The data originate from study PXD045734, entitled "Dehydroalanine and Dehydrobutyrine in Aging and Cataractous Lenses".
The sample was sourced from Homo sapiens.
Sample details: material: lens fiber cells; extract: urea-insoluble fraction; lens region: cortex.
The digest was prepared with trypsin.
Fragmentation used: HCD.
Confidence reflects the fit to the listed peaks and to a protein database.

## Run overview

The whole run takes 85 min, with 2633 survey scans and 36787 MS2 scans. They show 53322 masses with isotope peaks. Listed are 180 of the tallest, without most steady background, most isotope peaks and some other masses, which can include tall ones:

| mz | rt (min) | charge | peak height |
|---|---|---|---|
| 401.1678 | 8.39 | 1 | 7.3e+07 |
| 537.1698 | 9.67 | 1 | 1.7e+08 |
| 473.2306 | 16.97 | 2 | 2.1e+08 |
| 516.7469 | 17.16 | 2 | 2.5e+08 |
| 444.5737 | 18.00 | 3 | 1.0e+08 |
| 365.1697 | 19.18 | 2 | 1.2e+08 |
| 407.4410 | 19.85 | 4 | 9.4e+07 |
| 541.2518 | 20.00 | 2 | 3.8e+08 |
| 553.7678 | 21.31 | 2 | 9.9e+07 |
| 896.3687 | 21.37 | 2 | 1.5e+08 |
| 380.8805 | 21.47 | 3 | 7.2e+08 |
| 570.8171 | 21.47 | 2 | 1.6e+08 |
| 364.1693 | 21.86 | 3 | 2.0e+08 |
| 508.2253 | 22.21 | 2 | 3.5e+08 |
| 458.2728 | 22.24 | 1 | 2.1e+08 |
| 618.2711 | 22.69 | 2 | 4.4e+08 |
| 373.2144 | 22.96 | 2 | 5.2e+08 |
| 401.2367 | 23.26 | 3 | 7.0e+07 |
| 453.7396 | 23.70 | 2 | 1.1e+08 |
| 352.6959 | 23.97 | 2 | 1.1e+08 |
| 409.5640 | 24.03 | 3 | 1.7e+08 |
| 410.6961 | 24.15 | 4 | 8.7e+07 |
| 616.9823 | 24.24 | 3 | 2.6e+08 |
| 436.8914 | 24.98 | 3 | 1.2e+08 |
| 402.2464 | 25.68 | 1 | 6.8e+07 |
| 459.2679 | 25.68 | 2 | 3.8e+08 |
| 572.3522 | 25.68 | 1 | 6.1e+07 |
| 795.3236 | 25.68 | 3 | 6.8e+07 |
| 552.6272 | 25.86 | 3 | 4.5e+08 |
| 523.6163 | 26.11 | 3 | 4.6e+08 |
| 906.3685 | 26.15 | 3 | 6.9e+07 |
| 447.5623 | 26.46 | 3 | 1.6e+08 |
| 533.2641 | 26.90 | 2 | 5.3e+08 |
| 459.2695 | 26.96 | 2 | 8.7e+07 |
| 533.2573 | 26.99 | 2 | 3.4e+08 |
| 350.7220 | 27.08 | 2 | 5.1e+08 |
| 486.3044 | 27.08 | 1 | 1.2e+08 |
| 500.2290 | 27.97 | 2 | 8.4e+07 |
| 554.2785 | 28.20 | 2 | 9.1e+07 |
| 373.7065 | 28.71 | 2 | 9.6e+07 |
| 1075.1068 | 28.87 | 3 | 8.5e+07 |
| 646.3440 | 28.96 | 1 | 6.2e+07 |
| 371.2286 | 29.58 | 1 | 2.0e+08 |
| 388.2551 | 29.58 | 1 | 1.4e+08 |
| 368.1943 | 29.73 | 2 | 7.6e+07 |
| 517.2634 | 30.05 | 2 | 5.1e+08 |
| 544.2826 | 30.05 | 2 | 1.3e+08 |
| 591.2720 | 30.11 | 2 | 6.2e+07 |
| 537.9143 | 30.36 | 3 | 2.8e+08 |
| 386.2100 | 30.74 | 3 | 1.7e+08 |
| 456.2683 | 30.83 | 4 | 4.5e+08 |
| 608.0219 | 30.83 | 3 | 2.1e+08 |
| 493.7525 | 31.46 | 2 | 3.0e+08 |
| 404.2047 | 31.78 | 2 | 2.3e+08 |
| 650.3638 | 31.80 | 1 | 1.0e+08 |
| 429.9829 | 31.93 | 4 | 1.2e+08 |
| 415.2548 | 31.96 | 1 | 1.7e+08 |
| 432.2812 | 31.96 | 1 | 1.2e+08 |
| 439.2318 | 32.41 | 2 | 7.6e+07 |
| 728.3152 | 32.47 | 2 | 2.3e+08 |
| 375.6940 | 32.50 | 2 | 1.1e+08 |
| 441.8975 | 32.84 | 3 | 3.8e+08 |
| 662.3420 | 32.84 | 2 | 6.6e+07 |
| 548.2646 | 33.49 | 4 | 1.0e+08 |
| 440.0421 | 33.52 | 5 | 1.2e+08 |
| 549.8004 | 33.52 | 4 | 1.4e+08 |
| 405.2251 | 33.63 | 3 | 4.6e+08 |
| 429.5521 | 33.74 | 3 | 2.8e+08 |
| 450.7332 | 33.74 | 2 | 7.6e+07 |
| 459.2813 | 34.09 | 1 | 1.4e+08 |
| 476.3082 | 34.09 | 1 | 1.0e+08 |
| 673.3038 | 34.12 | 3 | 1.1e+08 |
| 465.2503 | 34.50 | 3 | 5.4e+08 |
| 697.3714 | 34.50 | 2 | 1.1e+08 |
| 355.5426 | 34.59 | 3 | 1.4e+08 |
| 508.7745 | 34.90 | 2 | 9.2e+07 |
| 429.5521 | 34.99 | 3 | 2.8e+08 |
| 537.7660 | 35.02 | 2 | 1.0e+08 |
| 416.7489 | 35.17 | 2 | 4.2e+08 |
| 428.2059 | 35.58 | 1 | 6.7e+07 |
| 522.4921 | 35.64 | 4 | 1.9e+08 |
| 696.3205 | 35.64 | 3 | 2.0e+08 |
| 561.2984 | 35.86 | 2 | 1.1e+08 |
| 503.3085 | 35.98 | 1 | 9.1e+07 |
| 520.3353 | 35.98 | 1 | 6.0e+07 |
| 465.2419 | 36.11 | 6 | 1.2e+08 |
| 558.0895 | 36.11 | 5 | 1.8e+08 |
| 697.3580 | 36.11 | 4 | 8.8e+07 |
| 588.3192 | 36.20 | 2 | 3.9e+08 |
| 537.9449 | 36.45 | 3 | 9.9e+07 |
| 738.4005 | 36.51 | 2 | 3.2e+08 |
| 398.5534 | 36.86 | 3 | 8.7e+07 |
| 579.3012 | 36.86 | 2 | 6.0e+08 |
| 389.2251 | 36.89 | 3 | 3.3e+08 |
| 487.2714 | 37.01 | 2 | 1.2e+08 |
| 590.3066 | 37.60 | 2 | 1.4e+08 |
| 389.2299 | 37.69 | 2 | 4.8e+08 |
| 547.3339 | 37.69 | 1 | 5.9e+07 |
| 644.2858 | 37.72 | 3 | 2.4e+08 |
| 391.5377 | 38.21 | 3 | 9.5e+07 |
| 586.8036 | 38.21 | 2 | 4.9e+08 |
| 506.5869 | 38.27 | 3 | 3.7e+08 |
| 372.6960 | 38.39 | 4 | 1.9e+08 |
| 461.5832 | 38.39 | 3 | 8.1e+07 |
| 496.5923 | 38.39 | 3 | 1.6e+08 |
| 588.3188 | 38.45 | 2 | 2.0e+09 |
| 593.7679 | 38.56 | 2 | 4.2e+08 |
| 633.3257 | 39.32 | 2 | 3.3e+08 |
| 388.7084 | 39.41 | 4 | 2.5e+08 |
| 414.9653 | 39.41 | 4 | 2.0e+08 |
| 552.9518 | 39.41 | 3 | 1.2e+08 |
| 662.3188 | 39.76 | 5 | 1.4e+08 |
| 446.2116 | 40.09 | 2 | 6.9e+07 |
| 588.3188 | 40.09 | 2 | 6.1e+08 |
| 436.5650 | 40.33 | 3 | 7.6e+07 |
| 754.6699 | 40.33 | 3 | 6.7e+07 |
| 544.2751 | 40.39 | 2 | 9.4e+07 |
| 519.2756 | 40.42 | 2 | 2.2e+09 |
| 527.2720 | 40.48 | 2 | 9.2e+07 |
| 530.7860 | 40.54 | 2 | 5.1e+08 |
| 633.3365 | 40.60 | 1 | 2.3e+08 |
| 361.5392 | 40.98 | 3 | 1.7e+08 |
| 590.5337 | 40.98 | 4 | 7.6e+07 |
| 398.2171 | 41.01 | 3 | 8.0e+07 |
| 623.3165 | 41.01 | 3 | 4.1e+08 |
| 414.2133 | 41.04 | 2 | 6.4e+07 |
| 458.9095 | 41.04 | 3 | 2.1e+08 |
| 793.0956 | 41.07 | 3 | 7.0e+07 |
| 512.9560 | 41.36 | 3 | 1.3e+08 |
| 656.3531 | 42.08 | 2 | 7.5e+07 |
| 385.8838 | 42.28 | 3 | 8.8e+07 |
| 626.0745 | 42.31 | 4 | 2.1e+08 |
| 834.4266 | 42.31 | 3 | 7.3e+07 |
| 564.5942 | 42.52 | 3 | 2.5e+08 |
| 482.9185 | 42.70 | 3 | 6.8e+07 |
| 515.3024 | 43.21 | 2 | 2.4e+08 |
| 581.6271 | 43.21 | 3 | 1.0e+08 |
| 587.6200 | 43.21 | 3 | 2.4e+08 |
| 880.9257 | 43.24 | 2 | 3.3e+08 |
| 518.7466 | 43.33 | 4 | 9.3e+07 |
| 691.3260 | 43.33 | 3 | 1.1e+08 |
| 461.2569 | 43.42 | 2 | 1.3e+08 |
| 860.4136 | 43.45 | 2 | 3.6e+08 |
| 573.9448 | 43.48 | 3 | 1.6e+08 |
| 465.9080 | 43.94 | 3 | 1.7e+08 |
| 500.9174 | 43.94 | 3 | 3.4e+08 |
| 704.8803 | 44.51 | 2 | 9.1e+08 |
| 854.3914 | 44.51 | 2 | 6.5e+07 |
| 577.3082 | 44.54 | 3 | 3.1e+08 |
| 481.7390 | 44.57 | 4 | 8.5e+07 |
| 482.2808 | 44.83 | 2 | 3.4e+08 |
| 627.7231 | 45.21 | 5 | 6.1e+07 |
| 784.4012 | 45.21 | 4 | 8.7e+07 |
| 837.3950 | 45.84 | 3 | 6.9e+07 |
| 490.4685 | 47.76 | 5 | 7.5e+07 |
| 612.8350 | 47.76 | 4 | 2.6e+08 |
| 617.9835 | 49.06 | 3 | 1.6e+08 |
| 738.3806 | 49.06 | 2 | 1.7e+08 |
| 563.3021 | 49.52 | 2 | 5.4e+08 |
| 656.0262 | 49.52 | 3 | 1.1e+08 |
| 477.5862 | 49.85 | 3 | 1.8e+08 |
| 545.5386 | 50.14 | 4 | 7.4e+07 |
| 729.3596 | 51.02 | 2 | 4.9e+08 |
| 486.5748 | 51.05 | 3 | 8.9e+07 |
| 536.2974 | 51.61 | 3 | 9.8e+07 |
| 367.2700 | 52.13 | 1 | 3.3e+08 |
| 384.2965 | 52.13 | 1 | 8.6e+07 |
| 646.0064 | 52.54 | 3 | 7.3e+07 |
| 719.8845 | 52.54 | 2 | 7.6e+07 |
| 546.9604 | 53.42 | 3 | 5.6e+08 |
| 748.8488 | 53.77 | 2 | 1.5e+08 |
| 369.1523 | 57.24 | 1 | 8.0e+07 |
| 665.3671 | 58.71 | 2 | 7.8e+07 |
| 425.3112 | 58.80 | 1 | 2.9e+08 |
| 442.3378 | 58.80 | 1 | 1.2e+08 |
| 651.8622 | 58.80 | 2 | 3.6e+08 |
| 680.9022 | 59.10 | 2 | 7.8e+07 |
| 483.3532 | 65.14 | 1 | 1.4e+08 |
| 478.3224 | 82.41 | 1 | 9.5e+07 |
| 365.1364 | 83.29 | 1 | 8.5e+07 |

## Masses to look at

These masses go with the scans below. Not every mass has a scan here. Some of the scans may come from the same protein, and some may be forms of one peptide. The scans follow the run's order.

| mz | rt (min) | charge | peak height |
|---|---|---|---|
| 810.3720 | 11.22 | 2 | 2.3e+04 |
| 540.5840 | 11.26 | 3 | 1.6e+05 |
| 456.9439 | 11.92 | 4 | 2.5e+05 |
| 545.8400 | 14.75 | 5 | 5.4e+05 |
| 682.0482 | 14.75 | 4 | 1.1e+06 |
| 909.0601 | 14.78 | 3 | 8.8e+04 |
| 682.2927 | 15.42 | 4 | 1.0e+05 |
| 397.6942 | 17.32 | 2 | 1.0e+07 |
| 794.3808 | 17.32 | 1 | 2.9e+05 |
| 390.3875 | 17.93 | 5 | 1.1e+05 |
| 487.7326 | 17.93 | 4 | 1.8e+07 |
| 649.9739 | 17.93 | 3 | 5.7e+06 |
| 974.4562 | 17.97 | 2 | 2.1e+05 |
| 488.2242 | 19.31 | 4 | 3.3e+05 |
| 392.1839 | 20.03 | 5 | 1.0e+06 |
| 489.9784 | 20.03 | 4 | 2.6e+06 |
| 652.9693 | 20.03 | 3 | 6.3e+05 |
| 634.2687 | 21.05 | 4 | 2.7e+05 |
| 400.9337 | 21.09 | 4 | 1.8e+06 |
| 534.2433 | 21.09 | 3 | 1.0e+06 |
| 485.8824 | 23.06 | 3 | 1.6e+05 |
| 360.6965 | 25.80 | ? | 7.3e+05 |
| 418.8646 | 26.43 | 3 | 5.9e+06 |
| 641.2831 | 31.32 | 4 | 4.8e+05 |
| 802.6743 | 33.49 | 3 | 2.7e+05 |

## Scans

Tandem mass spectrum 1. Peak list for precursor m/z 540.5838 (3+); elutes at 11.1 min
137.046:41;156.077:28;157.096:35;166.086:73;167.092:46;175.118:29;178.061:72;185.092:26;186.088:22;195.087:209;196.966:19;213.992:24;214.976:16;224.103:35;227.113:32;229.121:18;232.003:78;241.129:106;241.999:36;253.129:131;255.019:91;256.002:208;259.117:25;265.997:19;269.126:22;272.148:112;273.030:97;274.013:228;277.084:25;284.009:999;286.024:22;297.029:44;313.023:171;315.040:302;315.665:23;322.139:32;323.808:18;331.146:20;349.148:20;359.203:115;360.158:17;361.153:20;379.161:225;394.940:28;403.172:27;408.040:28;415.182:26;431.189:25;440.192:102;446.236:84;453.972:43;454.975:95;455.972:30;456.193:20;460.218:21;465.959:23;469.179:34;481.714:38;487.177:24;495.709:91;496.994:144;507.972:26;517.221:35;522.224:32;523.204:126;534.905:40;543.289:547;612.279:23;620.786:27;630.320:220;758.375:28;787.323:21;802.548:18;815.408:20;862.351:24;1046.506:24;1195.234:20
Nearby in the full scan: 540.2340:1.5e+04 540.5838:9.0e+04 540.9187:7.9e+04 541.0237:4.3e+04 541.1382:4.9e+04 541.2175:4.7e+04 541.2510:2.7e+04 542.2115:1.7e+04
Likeliest peptide: GHGQHGSGSGQSPSPSR
Conf.: 99%
Ions assigned: 175.12 = y1, 359.20 = y3, 446.24 = y4, 543.29 = y5, 272.15 = y5²⁺, 630.32 = y6, 315.67 = y6²⁺, 758.38 = y7, 815.41 = y8, 1046.51 = y11, 620.79 = y13²⁺, 195.09 = b2, 517.22 = b5, 259.12 = b5²⁺, 331.15 = b7²⁺, 403.17 = b9²⁺, 862.35 = b10, 495.71 = b11²⁺, 612.28 = y13-NH3²⁺, 322.14 = b7-H2O²⁺, 787.32 = b9-H2O, 167.09 = a2, 534.91 = prec-NH3³⁺

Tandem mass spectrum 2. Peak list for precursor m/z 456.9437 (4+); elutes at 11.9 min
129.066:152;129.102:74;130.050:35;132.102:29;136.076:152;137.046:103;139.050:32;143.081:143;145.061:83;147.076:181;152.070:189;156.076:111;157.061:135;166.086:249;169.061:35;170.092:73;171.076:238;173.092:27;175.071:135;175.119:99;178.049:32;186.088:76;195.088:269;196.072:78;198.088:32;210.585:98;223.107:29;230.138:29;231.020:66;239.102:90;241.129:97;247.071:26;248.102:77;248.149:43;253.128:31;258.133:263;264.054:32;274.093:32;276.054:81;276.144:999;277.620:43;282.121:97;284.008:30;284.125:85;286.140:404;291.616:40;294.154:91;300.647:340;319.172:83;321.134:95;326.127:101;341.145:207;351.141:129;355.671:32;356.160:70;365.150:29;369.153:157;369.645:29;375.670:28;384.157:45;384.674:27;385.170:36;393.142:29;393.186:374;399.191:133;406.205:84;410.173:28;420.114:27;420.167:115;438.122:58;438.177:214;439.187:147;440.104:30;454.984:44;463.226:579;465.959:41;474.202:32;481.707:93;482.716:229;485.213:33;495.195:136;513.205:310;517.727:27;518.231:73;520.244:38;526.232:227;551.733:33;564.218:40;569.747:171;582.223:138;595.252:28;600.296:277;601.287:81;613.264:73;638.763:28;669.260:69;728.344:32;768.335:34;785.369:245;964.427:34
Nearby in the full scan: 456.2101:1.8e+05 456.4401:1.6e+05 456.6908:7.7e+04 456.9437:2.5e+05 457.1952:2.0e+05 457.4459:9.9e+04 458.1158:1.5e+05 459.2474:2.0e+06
Likeliest peptide: not identified

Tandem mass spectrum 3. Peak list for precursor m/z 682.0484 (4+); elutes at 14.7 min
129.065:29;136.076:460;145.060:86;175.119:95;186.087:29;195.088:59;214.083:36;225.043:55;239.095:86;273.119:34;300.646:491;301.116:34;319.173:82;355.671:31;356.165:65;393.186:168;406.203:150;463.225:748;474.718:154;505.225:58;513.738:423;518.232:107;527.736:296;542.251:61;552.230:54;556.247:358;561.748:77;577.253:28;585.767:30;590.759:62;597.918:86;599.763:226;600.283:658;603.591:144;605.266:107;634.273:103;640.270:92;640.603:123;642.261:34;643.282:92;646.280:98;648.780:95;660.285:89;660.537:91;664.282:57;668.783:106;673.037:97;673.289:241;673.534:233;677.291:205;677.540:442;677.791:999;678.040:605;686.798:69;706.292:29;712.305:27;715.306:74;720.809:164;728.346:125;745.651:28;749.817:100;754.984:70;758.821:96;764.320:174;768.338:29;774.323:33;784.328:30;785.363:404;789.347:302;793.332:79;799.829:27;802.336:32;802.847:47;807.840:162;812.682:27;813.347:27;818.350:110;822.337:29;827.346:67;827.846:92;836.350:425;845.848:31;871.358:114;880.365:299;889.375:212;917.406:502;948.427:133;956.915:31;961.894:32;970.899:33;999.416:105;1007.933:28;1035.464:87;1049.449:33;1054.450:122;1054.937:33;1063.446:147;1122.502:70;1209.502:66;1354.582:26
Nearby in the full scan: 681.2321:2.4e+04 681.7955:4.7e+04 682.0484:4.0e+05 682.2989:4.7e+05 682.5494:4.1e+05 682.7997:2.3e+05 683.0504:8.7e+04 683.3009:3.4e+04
Likeliest peptide: SGQSSRGEQHGSSSGSSSSYGQHGSGSR
Conf.: 99%
Ions assigned: 175.12 = y1, 319.17 = y3, 406.20 = y4, 463.23 = y5, 600.28 = y6, 300.65 = y6²⁺, 728.35 = y7, 785.36 = y8, 393.19 = y8²⁺, 948.43 = y9, 474.72 = y9²⁺, 1035.46 = y10, 518.23 = y10²⁺, 1122.50 = y11, 561.75 = y11²⁺, 605.27 = y12²⁺, 648.78 = y13²⁺, 677.29 = y14²⁺, 720.81 = y15²⁺, 764.32 = y16²⁺, 807.84 = y17²⁺, 836.35 = y18²⁺, 603.59 = y19³⁺, 646.28 = y20³⁺, 818.35 = y25³⁺, 660.29 = y27⁴⁺, 145.06 = b2, 273.12 = b3, 789.35 = b8, 917.41 = b9, 527.74 = b10²⁺, 556.25 = b11²⁺, 599.76 = b12²⁺, 643.28 = b13²⁺, 686.80 = b14²⁺, 715.31 = b15²⁺, 758.82 = b16²⁺, 802.34 = b17²⁺, 845.85 = b18²⁺, 889.38 = b19²⁺, 970.90 = b20²⁺, 999.42 = b21²⁺, 1063.45 = b22²⁺, 754.98 = b23³⁺, 355.67 = y7-H2O²⁺, 356.17 = y7-NH3²⁺, 768.34 = y8-NH3, 640.27 = y13-NH3²⁺, 668.78 = y14-NH3²⁺, 827.35 = y18-H2O²⁺, 827.85 = y18-NH3²⁺, 590.76 = b12-H2O²⁺, 634.27 = b13-H2O²⁺, 1354.58 = b14-H2O, 706.29 = b15-H2O²⁺, 749.82 = b16-H2O²⁺, 793.33 = b17-H2O²⁺, 880.37 = b19-H2O²⁺, 961.89 = b20-H2O²⁺, 1054.94 = b22-NH3²⁺, 677.54 = prec-H2O⁴⁺, 677.79 = prec-NH3⁴⁺, 186.09 = int(GQ), 195.09 = int(HG), 136.08 = imm Y, 660.54 = y27⁴⁺ iso1, 678.04 = prec-NH3⁴⁺ iso1

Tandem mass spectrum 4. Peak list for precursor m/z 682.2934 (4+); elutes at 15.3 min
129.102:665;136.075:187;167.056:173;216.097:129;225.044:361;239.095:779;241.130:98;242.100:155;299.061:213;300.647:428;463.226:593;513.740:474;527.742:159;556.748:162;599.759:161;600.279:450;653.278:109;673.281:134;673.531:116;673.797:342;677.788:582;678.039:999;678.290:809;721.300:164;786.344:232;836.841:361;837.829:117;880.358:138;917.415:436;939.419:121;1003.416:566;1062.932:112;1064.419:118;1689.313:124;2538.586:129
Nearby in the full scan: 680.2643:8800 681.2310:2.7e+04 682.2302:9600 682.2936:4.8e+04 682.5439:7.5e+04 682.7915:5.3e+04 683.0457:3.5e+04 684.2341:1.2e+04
Against scan 3, the neutral mass is about 0.98 Da heavier. Shared peaks include that scan's b9, b10²⁺, b12²⁺, y5, y6 and y6²⁺. Shifted by that mass, divided by the ion's charge: that scan's y8 to 786.34, y14²⁺ to 677.79, y15²⁺ to 721.30, y18²⁺ to 836.84.
Likeliest peptide: SGQSSRGEQHGSSSGSSSSYGQ(+0.98)HGSGSR
Conf.: 85%
Ions assigned: 463.23 = y5, 600.28 = y6, 300.65 = y6²⁺, 786.34 = y8, 677.79 = y14²⁺, 721.30 = y15²⁺, 836.84 = y18²⁺, 880.36 = y27³⁺, 917.42 = b9, 527.74 = b10²⁺, 599.76 = b12²⁺, 678.29 = b14-NH3²⁺, 678.04 = prec-NH3⁴⁺, 216.10 = int(QS), 136.08 = imm Y

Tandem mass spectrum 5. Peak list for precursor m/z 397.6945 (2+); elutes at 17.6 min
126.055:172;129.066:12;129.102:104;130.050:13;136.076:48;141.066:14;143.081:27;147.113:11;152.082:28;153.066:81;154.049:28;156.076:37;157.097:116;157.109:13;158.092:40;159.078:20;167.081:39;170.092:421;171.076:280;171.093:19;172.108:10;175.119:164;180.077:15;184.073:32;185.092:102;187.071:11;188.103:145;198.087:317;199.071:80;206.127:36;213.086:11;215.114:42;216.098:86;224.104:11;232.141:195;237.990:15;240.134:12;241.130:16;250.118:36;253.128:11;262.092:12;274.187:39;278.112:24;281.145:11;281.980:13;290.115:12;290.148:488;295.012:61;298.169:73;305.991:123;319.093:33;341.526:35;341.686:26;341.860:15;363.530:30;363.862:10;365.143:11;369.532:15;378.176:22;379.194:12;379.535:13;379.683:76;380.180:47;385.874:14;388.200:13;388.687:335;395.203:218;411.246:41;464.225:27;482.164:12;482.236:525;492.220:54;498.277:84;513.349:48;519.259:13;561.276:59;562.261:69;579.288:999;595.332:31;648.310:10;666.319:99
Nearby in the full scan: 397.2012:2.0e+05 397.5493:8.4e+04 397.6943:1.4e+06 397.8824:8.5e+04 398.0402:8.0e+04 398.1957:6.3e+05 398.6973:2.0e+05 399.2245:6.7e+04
Likeliest peptide: QSPSYGR
Conf.: 99%
Ions assigned: 175.12 = y1, 232.14 = y2, 395.20 = y3, 482.24 = y4, 579.29 = y5, 290.15 = y5²⁺, 666.32 = y6, 216.10 = b2, 157.11 = y1-H2O, 158.09 = y1-NH3, 215.11 = y2-NH3, 378.18 = y3-NH3, 464.23 = y4-H2O, 561.28 = y5-H2O, 562.26 = y5-NH3, 281.15 = y5-H2O²⁺, 648.31 = y6-H2O, 198.09 = b2-H2O, 199.07 = b2-NH3, 188.10 = a2, 388.69 = prec-H2O²⁺, 157.10 = int(SP-CO), 167.08 = int(SP-H2O), 185.09 = int(SP), 136.08 = imm Y

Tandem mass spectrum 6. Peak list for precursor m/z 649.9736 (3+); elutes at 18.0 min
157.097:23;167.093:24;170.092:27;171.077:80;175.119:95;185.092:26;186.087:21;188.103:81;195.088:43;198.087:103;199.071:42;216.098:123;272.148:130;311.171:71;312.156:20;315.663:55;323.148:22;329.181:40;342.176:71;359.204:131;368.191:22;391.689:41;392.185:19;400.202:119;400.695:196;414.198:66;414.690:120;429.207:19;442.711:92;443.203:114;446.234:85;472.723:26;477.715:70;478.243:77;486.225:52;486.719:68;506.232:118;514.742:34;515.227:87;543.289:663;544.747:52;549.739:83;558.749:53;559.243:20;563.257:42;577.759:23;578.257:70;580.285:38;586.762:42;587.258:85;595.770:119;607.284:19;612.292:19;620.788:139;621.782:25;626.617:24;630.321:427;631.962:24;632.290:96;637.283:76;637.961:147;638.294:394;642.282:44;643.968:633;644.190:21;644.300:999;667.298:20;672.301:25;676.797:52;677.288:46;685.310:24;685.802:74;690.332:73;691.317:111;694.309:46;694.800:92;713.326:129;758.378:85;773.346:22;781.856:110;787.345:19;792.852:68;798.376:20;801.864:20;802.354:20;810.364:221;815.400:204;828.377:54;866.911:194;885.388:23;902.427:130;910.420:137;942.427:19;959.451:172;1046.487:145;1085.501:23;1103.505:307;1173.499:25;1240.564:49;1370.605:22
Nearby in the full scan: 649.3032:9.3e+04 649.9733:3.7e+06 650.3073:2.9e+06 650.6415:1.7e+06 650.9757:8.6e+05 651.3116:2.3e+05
Compared with scan 1, the neutral mass is about 328.17 Da heavier. Recurring here: scan 1's y4, y5, y5²⁺, y6, y6²⁺, y7, y8 and y13²⁺.
Likeliest peptide: QSLGHGQHGSGSGQSPSPSR
Conf.: 99%
Ions assigned: 175.12 = y1, 359.20 = y3, 446.23 = y4, 543.29 = y5, 272.15 = y5²⁺, 630.32 = y6, 315.66 = y6²⁺, 758.38 = y7, 815.40 = y8, 959.45 = y10, 1103.51 = y12, 1240.56 = y13, 620.79 = y13²⁺, 713.33 = y15²⁺, 781.86 = y16²⁺, 810.36 = y17²⁺, 866.91 = y18²⁺, 910.42 = y19²⁺, 607.28 = y19³⁺, 216.10 = b2, 329.18 = b3, 580.29 = b6, 902.43 = b9, 1046.49 = b11, 595.77 = b13²⁺, 342.18 = y3-NH3, 429.21 = y4-NH3, 798.38 = y8-NH3, 942.43 = y10-NH3, 1085.50 = y12-H2O, 773.35 = y16-NH3²⁺, 198.09 = b2-H2O, 199.07 = b2-NH3, 311.17 = b3-H2O, 312.16 = b3-NH3, 368.19 = b4-H2O, 506.23 = b5-NH3, 563.26 = b6-NH3, 690.33 = b7-H2O, 691.32 = b7-NH3, 828.38 = b8-NH3, 414.20 = b8-H2O²⁺, 414.69 = b8-NH3²⁺, 885.39 = b9-NH3, 442.71 = b9-H2O²⁺, 443.20 = b9-NH3²⁺, 486.23 = b10-H2O²⁺, 486.72 = b10-NH3²⁺, 514.74 = b11-H2O²⁺, 515.23 = b11-NH3²⁺, 558.75 = b12-NH3²⁺, 1173.50 = b13-NH3, 586.76 = b13-H2O²⁺, 587.26 = b13-NH3²⁺, 694.31 = b15-H2O²⁺, 694.80 = b15-NH3²⁺, 188.10 = a2, 643.97 = prec-H2O³⁺, 644.30 = prec-NH3³⁺, 157.10 = int(SP-CO), 167.09 = int(GH-CO), 185.09 = int(SP), 186.09 = int(GQ), 195.09 = int(GH), 323.15 = int(HGQ)

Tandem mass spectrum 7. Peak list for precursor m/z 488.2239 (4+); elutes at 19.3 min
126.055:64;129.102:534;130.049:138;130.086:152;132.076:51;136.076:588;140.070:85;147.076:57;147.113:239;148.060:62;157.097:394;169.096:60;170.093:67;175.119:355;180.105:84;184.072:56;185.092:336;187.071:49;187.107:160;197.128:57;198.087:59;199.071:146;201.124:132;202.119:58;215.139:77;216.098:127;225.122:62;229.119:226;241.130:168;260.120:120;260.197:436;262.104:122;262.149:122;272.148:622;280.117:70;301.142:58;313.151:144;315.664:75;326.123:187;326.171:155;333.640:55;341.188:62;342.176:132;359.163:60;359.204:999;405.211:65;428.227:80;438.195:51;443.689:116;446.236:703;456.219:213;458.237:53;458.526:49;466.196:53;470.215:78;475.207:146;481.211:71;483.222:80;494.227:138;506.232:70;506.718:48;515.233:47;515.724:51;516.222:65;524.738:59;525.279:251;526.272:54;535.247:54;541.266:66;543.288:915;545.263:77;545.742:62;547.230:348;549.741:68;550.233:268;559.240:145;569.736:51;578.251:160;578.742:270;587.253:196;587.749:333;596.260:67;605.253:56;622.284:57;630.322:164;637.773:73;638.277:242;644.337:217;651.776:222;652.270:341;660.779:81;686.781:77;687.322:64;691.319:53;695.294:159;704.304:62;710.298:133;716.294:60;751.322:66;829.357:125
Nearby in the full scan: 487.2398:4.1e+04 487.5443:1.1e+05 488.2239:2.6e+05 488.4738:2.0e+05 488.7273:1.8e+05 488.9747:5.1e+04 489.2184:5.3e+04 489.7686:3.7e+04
Against scan 6, this peptide measures about 1.97 Da heavier. The peaks in common include that scan's b2, y1, y3, y4, y5, y5²⁺, y6 and y6²⁺.
Likeliest peptide: QSLGHGQ(+0.98)HGSGSGQ(+0.98)SPSPSR
Conf.: 75%
Ions assigned: 175.12 = y1, 262.15 = y2, 359.20 = y3, 180.11 = y3²⁺, 446.24 = y4, 543.29 = y5, 272.15 = y5²⁺, 630.32 = y6, 315.66 = y6²⁺, 216.10 = b2, 596.26 = b13²⁺, 660.78 = b14²⁺, 704.30 = b15²⁺, 342.18 = y3-NH3, 428.23 = y4-H2O, 525.28 = y5-H2O, 198.09 = b2-H2O, 199.07 = b2-NH3, 506.23 = b5-NH3, 691.32 = b7-H2O, 829.36 = b8-NH3, 443.69 = b9-NH3²⁺, 515.23 = b11-H2O²⁺, 515.72 = b11-NH3²⁺, 559.24 = b12-NH3²⁺, 587.25 = b13-H2O²⁺, 587.75 = b13-NH3²⁺, 651.78 = b14-H2O²⁺, 652.27 = b14-NH3²⁺, 695.29 = b15-H2O²⁺, 157.10 = int(SP-CO), 185.09 = int(SP), 187.07 = int(GQ(+0.98)), 201.12 = int(SL), 516.22 = b11-NH3²⁺ iso1

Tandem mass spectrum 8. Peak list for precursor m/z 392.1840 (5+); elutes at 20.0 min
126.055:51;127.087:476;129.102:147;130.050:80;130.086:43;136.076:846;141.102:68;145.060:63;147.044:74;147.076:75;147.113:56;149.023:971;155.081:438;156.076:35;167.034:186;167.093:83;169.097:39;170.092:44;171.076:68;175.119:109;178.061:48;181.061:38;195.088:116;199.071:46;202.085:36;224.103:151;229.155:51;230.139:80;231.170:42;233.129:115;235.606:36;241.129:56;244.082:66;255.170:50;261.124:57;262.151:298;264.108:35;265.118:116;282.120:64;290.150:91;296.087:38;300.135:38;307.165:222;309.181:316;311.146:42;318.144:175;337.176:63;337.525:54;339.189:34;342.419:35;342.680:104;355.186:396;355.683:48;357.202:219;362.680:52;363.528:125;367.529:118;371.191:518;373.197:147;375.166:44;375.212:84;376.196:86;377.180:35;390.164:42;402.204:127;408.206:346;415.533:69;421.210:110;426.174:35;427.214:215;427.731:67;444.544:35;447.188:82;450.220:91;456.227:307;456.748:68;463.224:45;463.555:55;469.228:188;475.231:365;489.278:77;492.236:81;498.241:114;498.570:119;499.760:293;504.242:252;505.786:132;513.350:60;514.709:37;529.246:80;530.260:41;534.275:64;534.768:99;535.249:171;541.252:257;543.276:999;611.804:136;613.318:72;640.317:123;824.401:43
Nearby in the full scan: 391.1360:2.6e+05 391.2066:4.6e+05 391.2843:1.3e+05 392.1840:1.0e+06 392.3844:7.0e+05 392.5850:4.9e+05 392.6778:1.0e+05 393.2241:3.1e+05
Likeliest peptide: GPYESGSGHSSGLGHRESR
Conf.: 99%
Ions assigned: 175.12 = y1, 262.15 = y2, 342.68 = y5²⁺, 371.19 = y6²⁺, 427.73 = y7²⁺, 499.76 = y9²⁺, 543.28 = y10²⁺, 611.80 = y11²⁺, 408.21 = y11³⁺, 640.32 = y12²⁺, 427.21 = y12³⁺, 456.23 = y13³⁺, 475.23 = y14³⁺, 504.24 = y15³⁺, 155.08 = b2, 318.14 = b3, 447.19 = b4, 362.68 = y6-NH3²⁺, 534.28 = y10-H2O²⁺, 534.77 = y10-NH3²⁺, 300.14 = b3-H2O, 514.71 = b11-H2O²⁺, 127.09 = a2, 290.15 = a3, 145.06 = int(SG), 167.09 = int(GH-CO), 195.09 = int(GH), 233.13 = int(PY-CO), 261.12 = int(PY), 264.11 = int(SGH-H2O), 282.12 = int(SGH), 390.16 = int(PYE), 136.08 = imm Y

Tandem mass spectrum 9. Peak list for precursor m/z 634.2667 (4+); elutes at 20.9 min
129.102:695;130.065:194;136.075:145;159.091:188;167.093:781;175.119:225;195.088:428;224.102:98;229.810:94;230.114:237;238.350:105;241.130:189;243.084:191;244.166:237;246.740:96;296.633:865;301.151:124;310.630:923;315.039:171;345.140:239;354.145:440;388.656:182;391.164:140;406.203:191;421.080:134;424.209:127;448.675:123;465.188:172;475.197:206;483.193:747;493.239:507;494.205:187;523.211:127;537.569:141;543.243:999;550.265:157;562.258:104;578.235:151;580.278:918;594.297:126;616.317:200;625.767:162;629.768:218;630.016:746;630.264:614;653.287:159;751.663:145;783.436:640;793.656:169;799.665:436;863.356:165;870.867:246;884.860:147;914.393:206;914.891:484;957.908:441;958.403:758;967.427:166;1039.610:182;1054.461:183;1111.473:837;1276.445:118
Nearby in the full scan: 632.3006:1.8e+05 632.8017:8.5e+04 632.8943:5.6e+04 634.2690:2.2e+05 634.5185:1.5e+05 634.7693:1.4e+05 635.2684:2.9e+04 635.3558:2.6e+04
Likeliest peptide: HGSGSGHSSSYGQH(+57.02)GSGSGWSSSSGR
Conf.: 90%
Ions assigned: 175.12 = y1, 406.20 = y4, 493.24 = y5, 580.28 = y6, 967.43 = y10, 1054.46 = y11, 1111.47 = y12, 653.29 = y13²⁺, 870.87 = y17²⁺, 914.39 = y18²⁺, 957.91 = y19²⁺, 751.66 = y23³⁺, 799.67 = y25³⁺, 195.09 = b2, 483.19 = b6, 310.63 = b7²⁺, 354.15 = b8²⁺, 475.20 = b14³⁺, 494.21 = b15³⁺, 523.21 = b16³⁺, 884.86 = b19²⁺, 562.26 = y6-H2O, 465.19 = b6-H2O, 345.14 = b8-H2O²⁺, 388.66 = b9-H2O²⁺, 863.36 = b10-H2O, 167.09 = a2, 629.77 = prec-H2O⁴⁺, 630.02 = prec-NH3⁴⁺, 136.08 = imm Y, 159.09 = imm W, 630.26 = prec-NH3⁴⁺ iso1, 958.40 = y19²⁺ iso1

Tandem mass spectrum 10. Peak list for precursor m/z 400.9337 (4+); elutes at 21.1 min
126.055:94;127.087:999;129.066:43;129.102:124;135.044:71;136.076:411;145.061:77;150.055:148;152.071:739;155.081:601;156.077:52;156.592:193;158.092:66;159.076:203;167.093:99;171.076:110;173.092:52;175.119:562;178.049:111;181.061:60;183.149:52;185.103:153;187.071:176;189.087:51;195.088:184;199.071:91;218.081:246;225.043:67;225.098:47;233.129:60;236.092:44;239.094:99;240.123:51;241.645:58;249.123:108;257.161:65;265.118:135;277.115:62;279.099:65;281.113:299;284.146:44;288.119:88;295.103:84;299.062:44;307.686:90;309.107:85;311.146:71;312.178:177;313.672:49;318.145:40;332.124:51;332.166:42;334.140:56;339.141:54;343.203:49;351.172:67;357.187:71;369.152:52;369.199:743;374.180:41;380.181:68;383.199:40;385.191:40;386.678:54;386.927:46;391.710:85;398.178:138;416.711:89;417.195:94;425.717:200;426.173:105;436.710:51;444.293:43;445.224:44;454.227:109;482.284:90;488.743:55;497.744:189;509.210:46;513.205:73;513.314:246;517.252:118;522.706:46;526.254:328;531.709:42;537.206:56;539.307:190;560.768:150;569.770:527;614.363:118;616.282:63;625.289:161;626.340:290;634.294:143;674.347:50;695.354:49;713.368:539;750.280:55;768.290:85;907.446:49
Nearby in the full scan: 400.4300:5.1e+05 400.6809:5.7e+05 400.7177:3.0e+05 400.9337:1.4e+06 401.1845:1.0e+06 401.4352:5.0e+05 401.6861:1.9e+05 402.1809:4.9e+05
Likeliest peptide: GP(+15.99)YESGSGHSSGLGHR
Conf.: 70%
Ions assigned: 175.12 = y1, 312.18 = y2, 156.59 = y2²⁺, 369.20 = y3, 185.10 = y3²⁺, 482.28 = y4, 241.65 = y4²⁺, 539.31 = y5, 626.34 = y6, 313.67 = y6²⁺, 713.37 = y7, 357.19 = y7²⁺, 425.72 = y8²⁺, 284.15 = y8³⁺, 907.45 = y9, 454.23 = y9²⁺, 497.74 = y10²⁺, 332.17 = y10³⁺, 526.25 = y11²⁺, 351.17 = y11³⁺, 569.77 = y12²⁺, 380.18 = y12³⁺, 634.29 = y13²⁺, 386.68 = y15⁴⁺, 171.08 = b2, 334.14 = b3, 531.71 = b11²⁺, 158.09 = y1-NH3, 233.13 = y4-NH3²⁺, 695.35 = y7-H2O, 416.71 = y8-H2O²⁺, 445.22 = y9-H2O²⁺, 488.74 = y10-H2O²⁺, 517.25 = y11-H2O²⁺, 560.77 = y12-H2O²⁺, 625.29 = y13-H2O²⁺, 522.71 = b11-H2O²⁺, 145.06 = int(SG), 167.09 = int(GH-CO), 195.09 = int(GH), 225.10 = int(HS), 249.12 = int(P(+15.99)Y-CO), 277.12 = int(P(+15.99)Y), 339.14 = int(GSGH), 369.15 = int(SGHS), 136.08 = imm Y, 386.93 = y15⁴⁺ iso1

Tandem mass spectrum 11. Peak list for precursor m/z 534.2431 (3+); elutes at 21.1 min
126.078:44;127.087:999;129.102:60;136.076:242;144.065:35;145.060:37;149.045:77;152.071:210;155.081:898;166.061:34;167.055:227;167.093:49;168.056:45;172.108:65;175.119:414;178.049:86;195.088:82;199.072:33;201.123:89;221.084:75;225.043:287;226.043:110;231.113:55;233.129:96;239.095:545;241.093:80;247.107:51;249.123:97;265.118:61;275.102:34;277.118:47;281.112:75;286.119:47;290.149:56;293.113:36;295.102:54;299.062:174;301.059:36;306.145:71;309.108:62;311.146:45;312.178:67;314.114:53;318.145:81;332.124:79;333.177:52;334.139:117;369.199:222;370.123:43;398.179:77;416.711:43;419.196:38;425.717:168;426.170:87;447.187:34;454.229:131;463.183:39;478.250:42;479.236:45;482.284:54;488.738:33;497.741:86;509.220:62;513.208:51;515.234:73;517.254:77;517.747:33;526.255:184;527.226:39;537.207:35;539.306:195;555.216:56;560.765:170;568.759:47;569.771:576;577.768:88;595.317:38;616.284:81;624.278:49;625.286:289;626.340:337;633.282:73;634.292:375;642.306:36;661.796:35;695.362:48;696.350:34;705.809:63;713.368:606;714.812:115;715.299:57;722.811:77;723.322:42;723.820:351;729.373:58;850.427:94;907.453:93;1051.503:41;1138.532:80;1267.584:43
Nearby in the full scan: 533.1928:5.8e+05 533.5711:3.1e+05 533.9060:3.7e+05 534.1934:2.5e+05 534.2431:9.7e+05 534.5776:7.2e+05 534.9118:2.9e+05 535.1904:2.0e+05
Likeliest peptide: unidentified

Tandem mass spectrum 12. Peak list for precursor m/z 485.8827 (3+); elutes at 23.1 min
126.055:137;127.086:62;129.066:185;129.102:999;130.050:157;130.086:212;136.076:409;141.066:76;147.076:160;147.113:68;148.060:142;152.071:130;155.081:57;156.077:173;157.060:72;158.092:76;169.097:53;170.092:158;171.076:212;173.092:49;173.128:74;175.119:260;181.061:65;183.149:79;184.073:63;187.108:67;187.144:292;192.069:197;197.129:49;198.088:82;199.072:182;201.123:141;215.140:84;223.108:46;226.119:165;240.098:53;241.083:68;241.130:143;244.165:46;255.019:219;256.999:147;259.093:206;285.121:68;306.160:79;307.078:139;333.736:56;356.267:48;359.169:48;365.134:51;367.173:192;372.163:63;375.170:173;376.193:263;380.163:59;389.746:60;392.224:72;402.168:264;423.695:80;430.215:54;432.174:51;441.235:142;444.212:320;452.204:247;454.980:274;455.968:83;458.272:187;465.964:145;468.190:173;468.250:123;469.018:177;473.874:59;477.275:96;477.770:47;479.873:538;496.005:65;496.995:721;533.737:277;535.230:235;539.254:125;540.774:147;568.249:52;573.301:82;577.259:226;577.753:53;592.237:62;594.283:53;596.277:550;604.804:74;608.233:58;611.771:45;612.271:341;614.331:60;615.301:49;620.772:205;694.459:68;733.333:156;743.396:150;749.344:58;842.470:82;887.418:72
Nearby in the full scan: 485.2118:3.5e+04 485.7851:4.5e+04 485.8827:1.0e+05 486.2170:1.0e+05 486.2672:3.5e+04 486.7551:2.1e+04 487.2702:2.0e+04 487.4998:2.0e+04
Likeliest peptide: QSSSYGP(+15.99)HGYGSGR
Conf.: 65%
Could also be: QSSSYGPH(+15.99)GYGSGR 10%
Ions assigned, taking the likeliest candidate: 175.12 = y1, 376.19 = y4, 539.25 = y5, 596.28 = y6, 733.33 = y7, 367.17 = y7²⁺, 423.70 = y8²⁺, 452.20 = y9²⁺, 533.74 = y10²⁺, 577.26 = y11²⁺, 620.77 = y12²⁺, 158.09 = y1-NH3, 359.17 = y4-NH3, 568.25 = y11-H2O²⁺, 611.77 = y12-H2O²⁺, 198.09 = b2-H2O, 199.07 = b2-NH3, 285.12 = b3-H2O, 592.24 = b6-H2O, 479.87 = prec-H2O³⁺, 136.08 = imm Y

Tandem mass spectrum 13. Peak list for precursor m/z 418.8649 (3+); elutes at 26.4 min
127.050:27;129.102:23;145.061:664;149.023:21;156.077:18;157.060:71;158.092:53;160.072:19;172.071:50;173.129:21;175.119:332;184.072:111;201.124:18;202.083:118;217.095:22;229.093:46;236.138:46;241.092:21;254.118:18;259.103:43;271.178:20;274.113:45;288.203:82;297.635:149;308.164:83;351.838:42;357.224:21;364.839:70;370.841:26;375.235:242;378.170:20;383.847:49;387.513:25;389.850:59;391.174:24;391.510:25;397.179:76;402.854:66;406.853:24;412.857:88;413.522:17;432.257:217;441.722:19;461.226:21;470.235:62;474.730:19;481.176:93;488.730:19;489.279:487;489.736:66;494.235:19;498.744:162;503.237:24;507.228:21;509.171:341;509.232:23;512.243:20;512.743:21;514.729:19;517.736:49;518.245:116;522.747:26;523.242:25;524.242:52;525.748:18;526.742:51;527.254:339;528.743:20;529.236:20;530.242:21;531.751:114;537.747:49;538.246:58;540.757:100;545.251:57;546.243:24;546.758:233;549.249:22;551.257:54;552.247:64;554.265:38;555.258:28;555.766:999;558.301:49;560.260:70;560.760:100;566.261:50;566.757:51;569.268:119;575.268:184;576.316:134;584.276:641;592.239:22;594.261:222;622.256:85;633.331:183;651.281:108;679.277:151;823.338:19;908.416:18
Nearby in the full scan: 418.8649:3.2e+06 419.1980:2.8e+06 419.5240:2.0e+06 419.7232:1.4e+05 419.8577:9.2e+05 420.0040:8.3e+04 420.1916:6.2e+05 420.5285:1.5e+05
Likeliest peptide: no peptide assigned

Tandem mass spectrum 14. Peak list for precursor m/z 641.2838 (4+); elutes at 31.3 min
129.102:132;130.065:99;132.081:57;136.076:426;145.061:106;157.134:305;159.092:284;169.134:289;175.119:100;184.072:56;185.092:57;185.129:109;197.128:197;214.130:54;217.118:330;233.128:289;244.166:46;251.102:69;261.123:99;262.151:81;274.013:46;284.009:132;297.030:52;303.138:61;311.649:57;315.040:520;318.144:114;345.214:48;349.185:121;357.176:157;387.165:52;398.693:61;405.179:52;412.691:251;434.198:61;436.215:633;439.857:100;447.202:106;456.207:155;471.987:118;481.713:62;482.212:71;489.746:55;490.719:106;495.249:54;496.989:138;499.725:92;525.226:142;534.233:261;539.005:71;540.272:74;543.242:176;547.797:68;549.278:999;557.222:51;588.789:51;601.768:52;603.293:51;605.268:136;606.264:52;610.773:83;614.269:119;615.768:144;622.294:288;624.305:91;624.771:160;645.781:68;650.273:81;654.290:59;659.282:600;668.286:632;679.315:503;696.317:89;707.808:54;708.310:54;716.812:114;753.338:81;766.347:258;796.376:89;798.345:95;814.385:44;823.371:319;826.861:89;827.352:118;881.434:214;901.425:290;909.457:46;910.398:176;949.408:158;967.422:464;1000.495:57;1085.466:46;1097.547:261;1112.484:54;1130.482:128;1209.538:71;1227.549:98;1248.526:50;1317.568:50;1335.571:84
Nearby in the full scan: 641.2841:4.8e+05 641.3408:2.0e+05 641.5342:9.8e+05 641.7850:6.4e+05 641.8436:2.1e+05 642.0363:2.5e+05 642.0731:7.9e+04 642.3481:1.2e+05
Likeliest peptide: GRHGSGSGQSSSYSPYGSGSGWSSSR
Conf.: 99%
Ions assigned: 175.12 = y1, 262.15 = y2, 349.19 = y3, 436.22 = y4, 622.29 = y5, 311.65 = y5²⁺, 679.32 = y6, 766.35 = y7, 823.37 = y8, 910.40 = y9, 967.42 = y10, 1130.48 = y11, 1227.55 = y12, 614.27 = y12²⁺, 214.13 = b2, 495.25 = b5, 696.32 = b8, 412.69 = b9²⁺, 456.21 = b10²⁺, 499.73 = b11²⁺, 1085.47 = b12, 543.24 = b12²⁺, 1248.53 = b13, 624.77 = b13²⁺, 1335.57 = b14, 668.29 = b14²⁺, 716.81 = b15²⁺, 798.35 = b16²⁺, 826.86 = b17²⁺, 605.27 = y5-NH3, 303.14 = y5-NH3²⁺, 949.41 = y10-H2O, 1112.48 = y11-H2O, 1209.54 = y12-H2O, 447.20 = b10-H2O²⁺, 490.72 = b11-H2O²⁺, 534.23 = b12-H2O²⁺, 615.77 = b13-H2O²⁺, 1317.57 = b14-H2O, 659.28 = b14-H2O²⁺, 707.81 = b15-H2O²⁺, 145.06 = int(GS), 185.09 = int(SP), 233.13 = int(PY-CO), 251.10 = int(SY), 261.12 = int(PY), 318.14 = int(PYG), 405.18 = int(SPYG), 136.08 = imm Y, 159.09 = imm W, 708.31 = b15-H2O²⁺ iso1

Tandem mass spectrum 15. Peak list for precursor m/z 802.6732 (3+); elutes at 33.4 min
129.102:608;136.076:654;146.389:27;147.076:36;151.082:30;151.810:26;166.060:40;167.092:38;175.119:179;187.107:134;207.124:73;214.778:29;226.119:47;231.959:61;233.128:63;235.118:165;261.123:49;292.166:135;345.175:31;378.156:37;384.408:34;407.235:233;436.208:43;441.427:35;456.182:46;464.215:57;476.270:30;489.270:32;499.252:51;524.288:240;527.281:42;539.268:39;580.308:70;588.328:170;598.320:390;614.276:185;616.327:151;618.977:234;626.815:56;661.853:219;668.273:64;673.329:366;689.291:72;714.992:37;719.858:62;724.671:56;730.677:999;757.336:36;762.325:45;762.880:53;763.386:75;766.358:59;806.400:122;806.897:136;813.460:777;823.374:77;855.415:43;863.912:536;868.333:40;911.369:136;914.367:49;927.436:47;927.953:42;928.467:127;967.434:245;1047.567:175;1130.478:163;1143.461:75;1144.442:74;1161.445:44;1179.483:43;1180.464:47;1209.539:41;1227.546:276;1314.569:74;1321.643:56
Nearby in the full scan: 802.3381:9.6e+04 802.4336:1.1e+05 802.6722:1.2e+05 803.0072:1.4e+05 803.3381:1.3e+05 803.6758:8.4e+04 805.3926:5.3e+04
Likeliest peptide: (+57.02)-HGSGSGQSSSYSPYGSGSGWSSSR
Conf.: 20%
Could also be: H(+57.02)GSGSGQSSSYSPYGSGSGWSSSR 15%
Ions assigned, taking the likeliest candidate: 175.12 = y1, 436.21 = y4, 766.36 = y7, 823.37 = y8, 967.43 = y10, 1130.48 = y11, 1227.55 = y12, 614.28 = y12²⁺, 1314.57 = y13, 668.27 = b7, 378.16 = b8²⁺, 1179.48 = b12, 1209.54 = y12-H2O, 911.37 = b10-H2O, 456.18 = b10-H2O²⁺, 1161.45 = b12-H2O, 167.09 = a1, 136.08 = imm Y

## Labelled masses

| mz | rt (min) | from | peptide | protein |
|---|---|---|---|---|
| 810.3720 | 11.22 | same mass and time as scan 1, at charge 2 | GHGQHGSGSGQSPSPSR | HRNR, a contaminant |
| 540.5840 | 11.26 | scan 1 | GHGQHGSGSGQSPSPSR | HRNR, a contaminant |
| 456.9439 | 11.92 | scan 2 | unlabelled | - |
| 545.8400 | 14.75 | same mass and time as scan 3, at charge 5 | SGQSSRGEQHGSSSGSSSSYGQHGSGSR | HRNR, a contaminant |
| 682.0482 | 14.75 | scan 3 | SGQSSRGEQHGSSSGSSSSYGQHGSGSR | HRNR, a contaminant |
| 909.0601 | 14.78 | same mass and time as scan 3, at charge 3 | SGQSSRGEQHGSSSGSSSSYGQHGSGSR | HRNR, a contaminant |
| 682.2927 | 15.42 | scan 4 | SGQSSRGEQHGSSSGSSSSYGQ(+0.98)HGSGSR | HRNR, a contaminant |
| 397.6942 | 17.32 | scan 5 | QSPSYGR | HRNR, a contaminant |
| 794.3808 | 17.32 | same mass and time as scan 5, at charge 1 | QSPSYGR | HRNR, a contaminant |
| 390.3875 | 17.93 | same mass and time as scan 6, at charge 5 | QSLGHGQHGSGSGQSPSPSR | HRNR, a contaminant |
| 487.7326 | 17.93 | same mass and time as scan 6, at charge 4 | QSLGHGQHGSGSGQSPSPSR | HRNR, a contaminant |
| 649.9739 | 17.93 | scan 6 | QSLGHGQHGSGSGQSPSPSR | HRNR, a contaminant |
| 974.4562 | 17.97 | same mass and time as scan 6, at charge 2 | QSLGHGQHGSGSGQSPSPSR | HRNR, a contaminant |
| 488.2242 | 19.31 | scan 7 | QSLGHGQ(+0.98)HGSGSGQ(+0.98)SPSPSR (uncertain) | HRNR, a contaminant, if the peptide is right |
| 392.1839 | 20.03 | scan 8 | GPYESGSGHSSGLGHRESR | HRNR, a contaminant |
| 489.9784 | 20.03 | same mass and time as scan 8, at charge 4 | GPYESGSGHSSGLGHRESR | HRNR, a contaminant |
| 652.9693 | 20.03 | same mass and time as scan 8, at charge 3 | GPYESGSGHSSGLGHRESR | HRNR, a contaminant |
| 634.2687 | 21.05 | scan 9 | HGSGSGHSSSYGQH(+57.02)GSGSGWSSSSGR | HRNR, a contaminant |
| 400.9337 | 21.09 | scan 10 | GP(+15.99)YESGSGHSSGLGHR (uncertain) | HRNR, a contaminant, if the peptide is right |
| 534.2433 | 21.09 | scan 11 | unlabelled | - |
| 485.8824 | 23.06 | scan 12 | QSSSYGP(+15.99)HGYGSGR (uncertain) | HRNR, a contaminant, if the peptide is right |
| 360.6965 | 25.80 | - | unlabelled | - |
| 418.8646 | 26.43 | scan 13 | unlabelled | - |
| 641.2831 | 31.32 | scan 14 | GRHGSGSGQSSSYSPYGSGSGWSSSR | HRNR, a contaminant |
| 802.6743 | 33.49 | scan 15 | (+57.02)-HGSGSGQSSSYSPYGSGSGWSSSR (only a guess) | HRNR, a contaminant, if the peptide is right |

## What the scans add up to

- Scans 1, 3, 4, 5, 6, 8, 9 and 14: 7 peptides of Hornerin (HRNR, Q86YZ3), a common contaminant. These scans cover residues 902-908, 992-1011, 1038-1056, 1365-1390, 1482-1507 and 1904-1931 of its 2850 residues. Scans 7, 10, 12 and 15 may belong here too.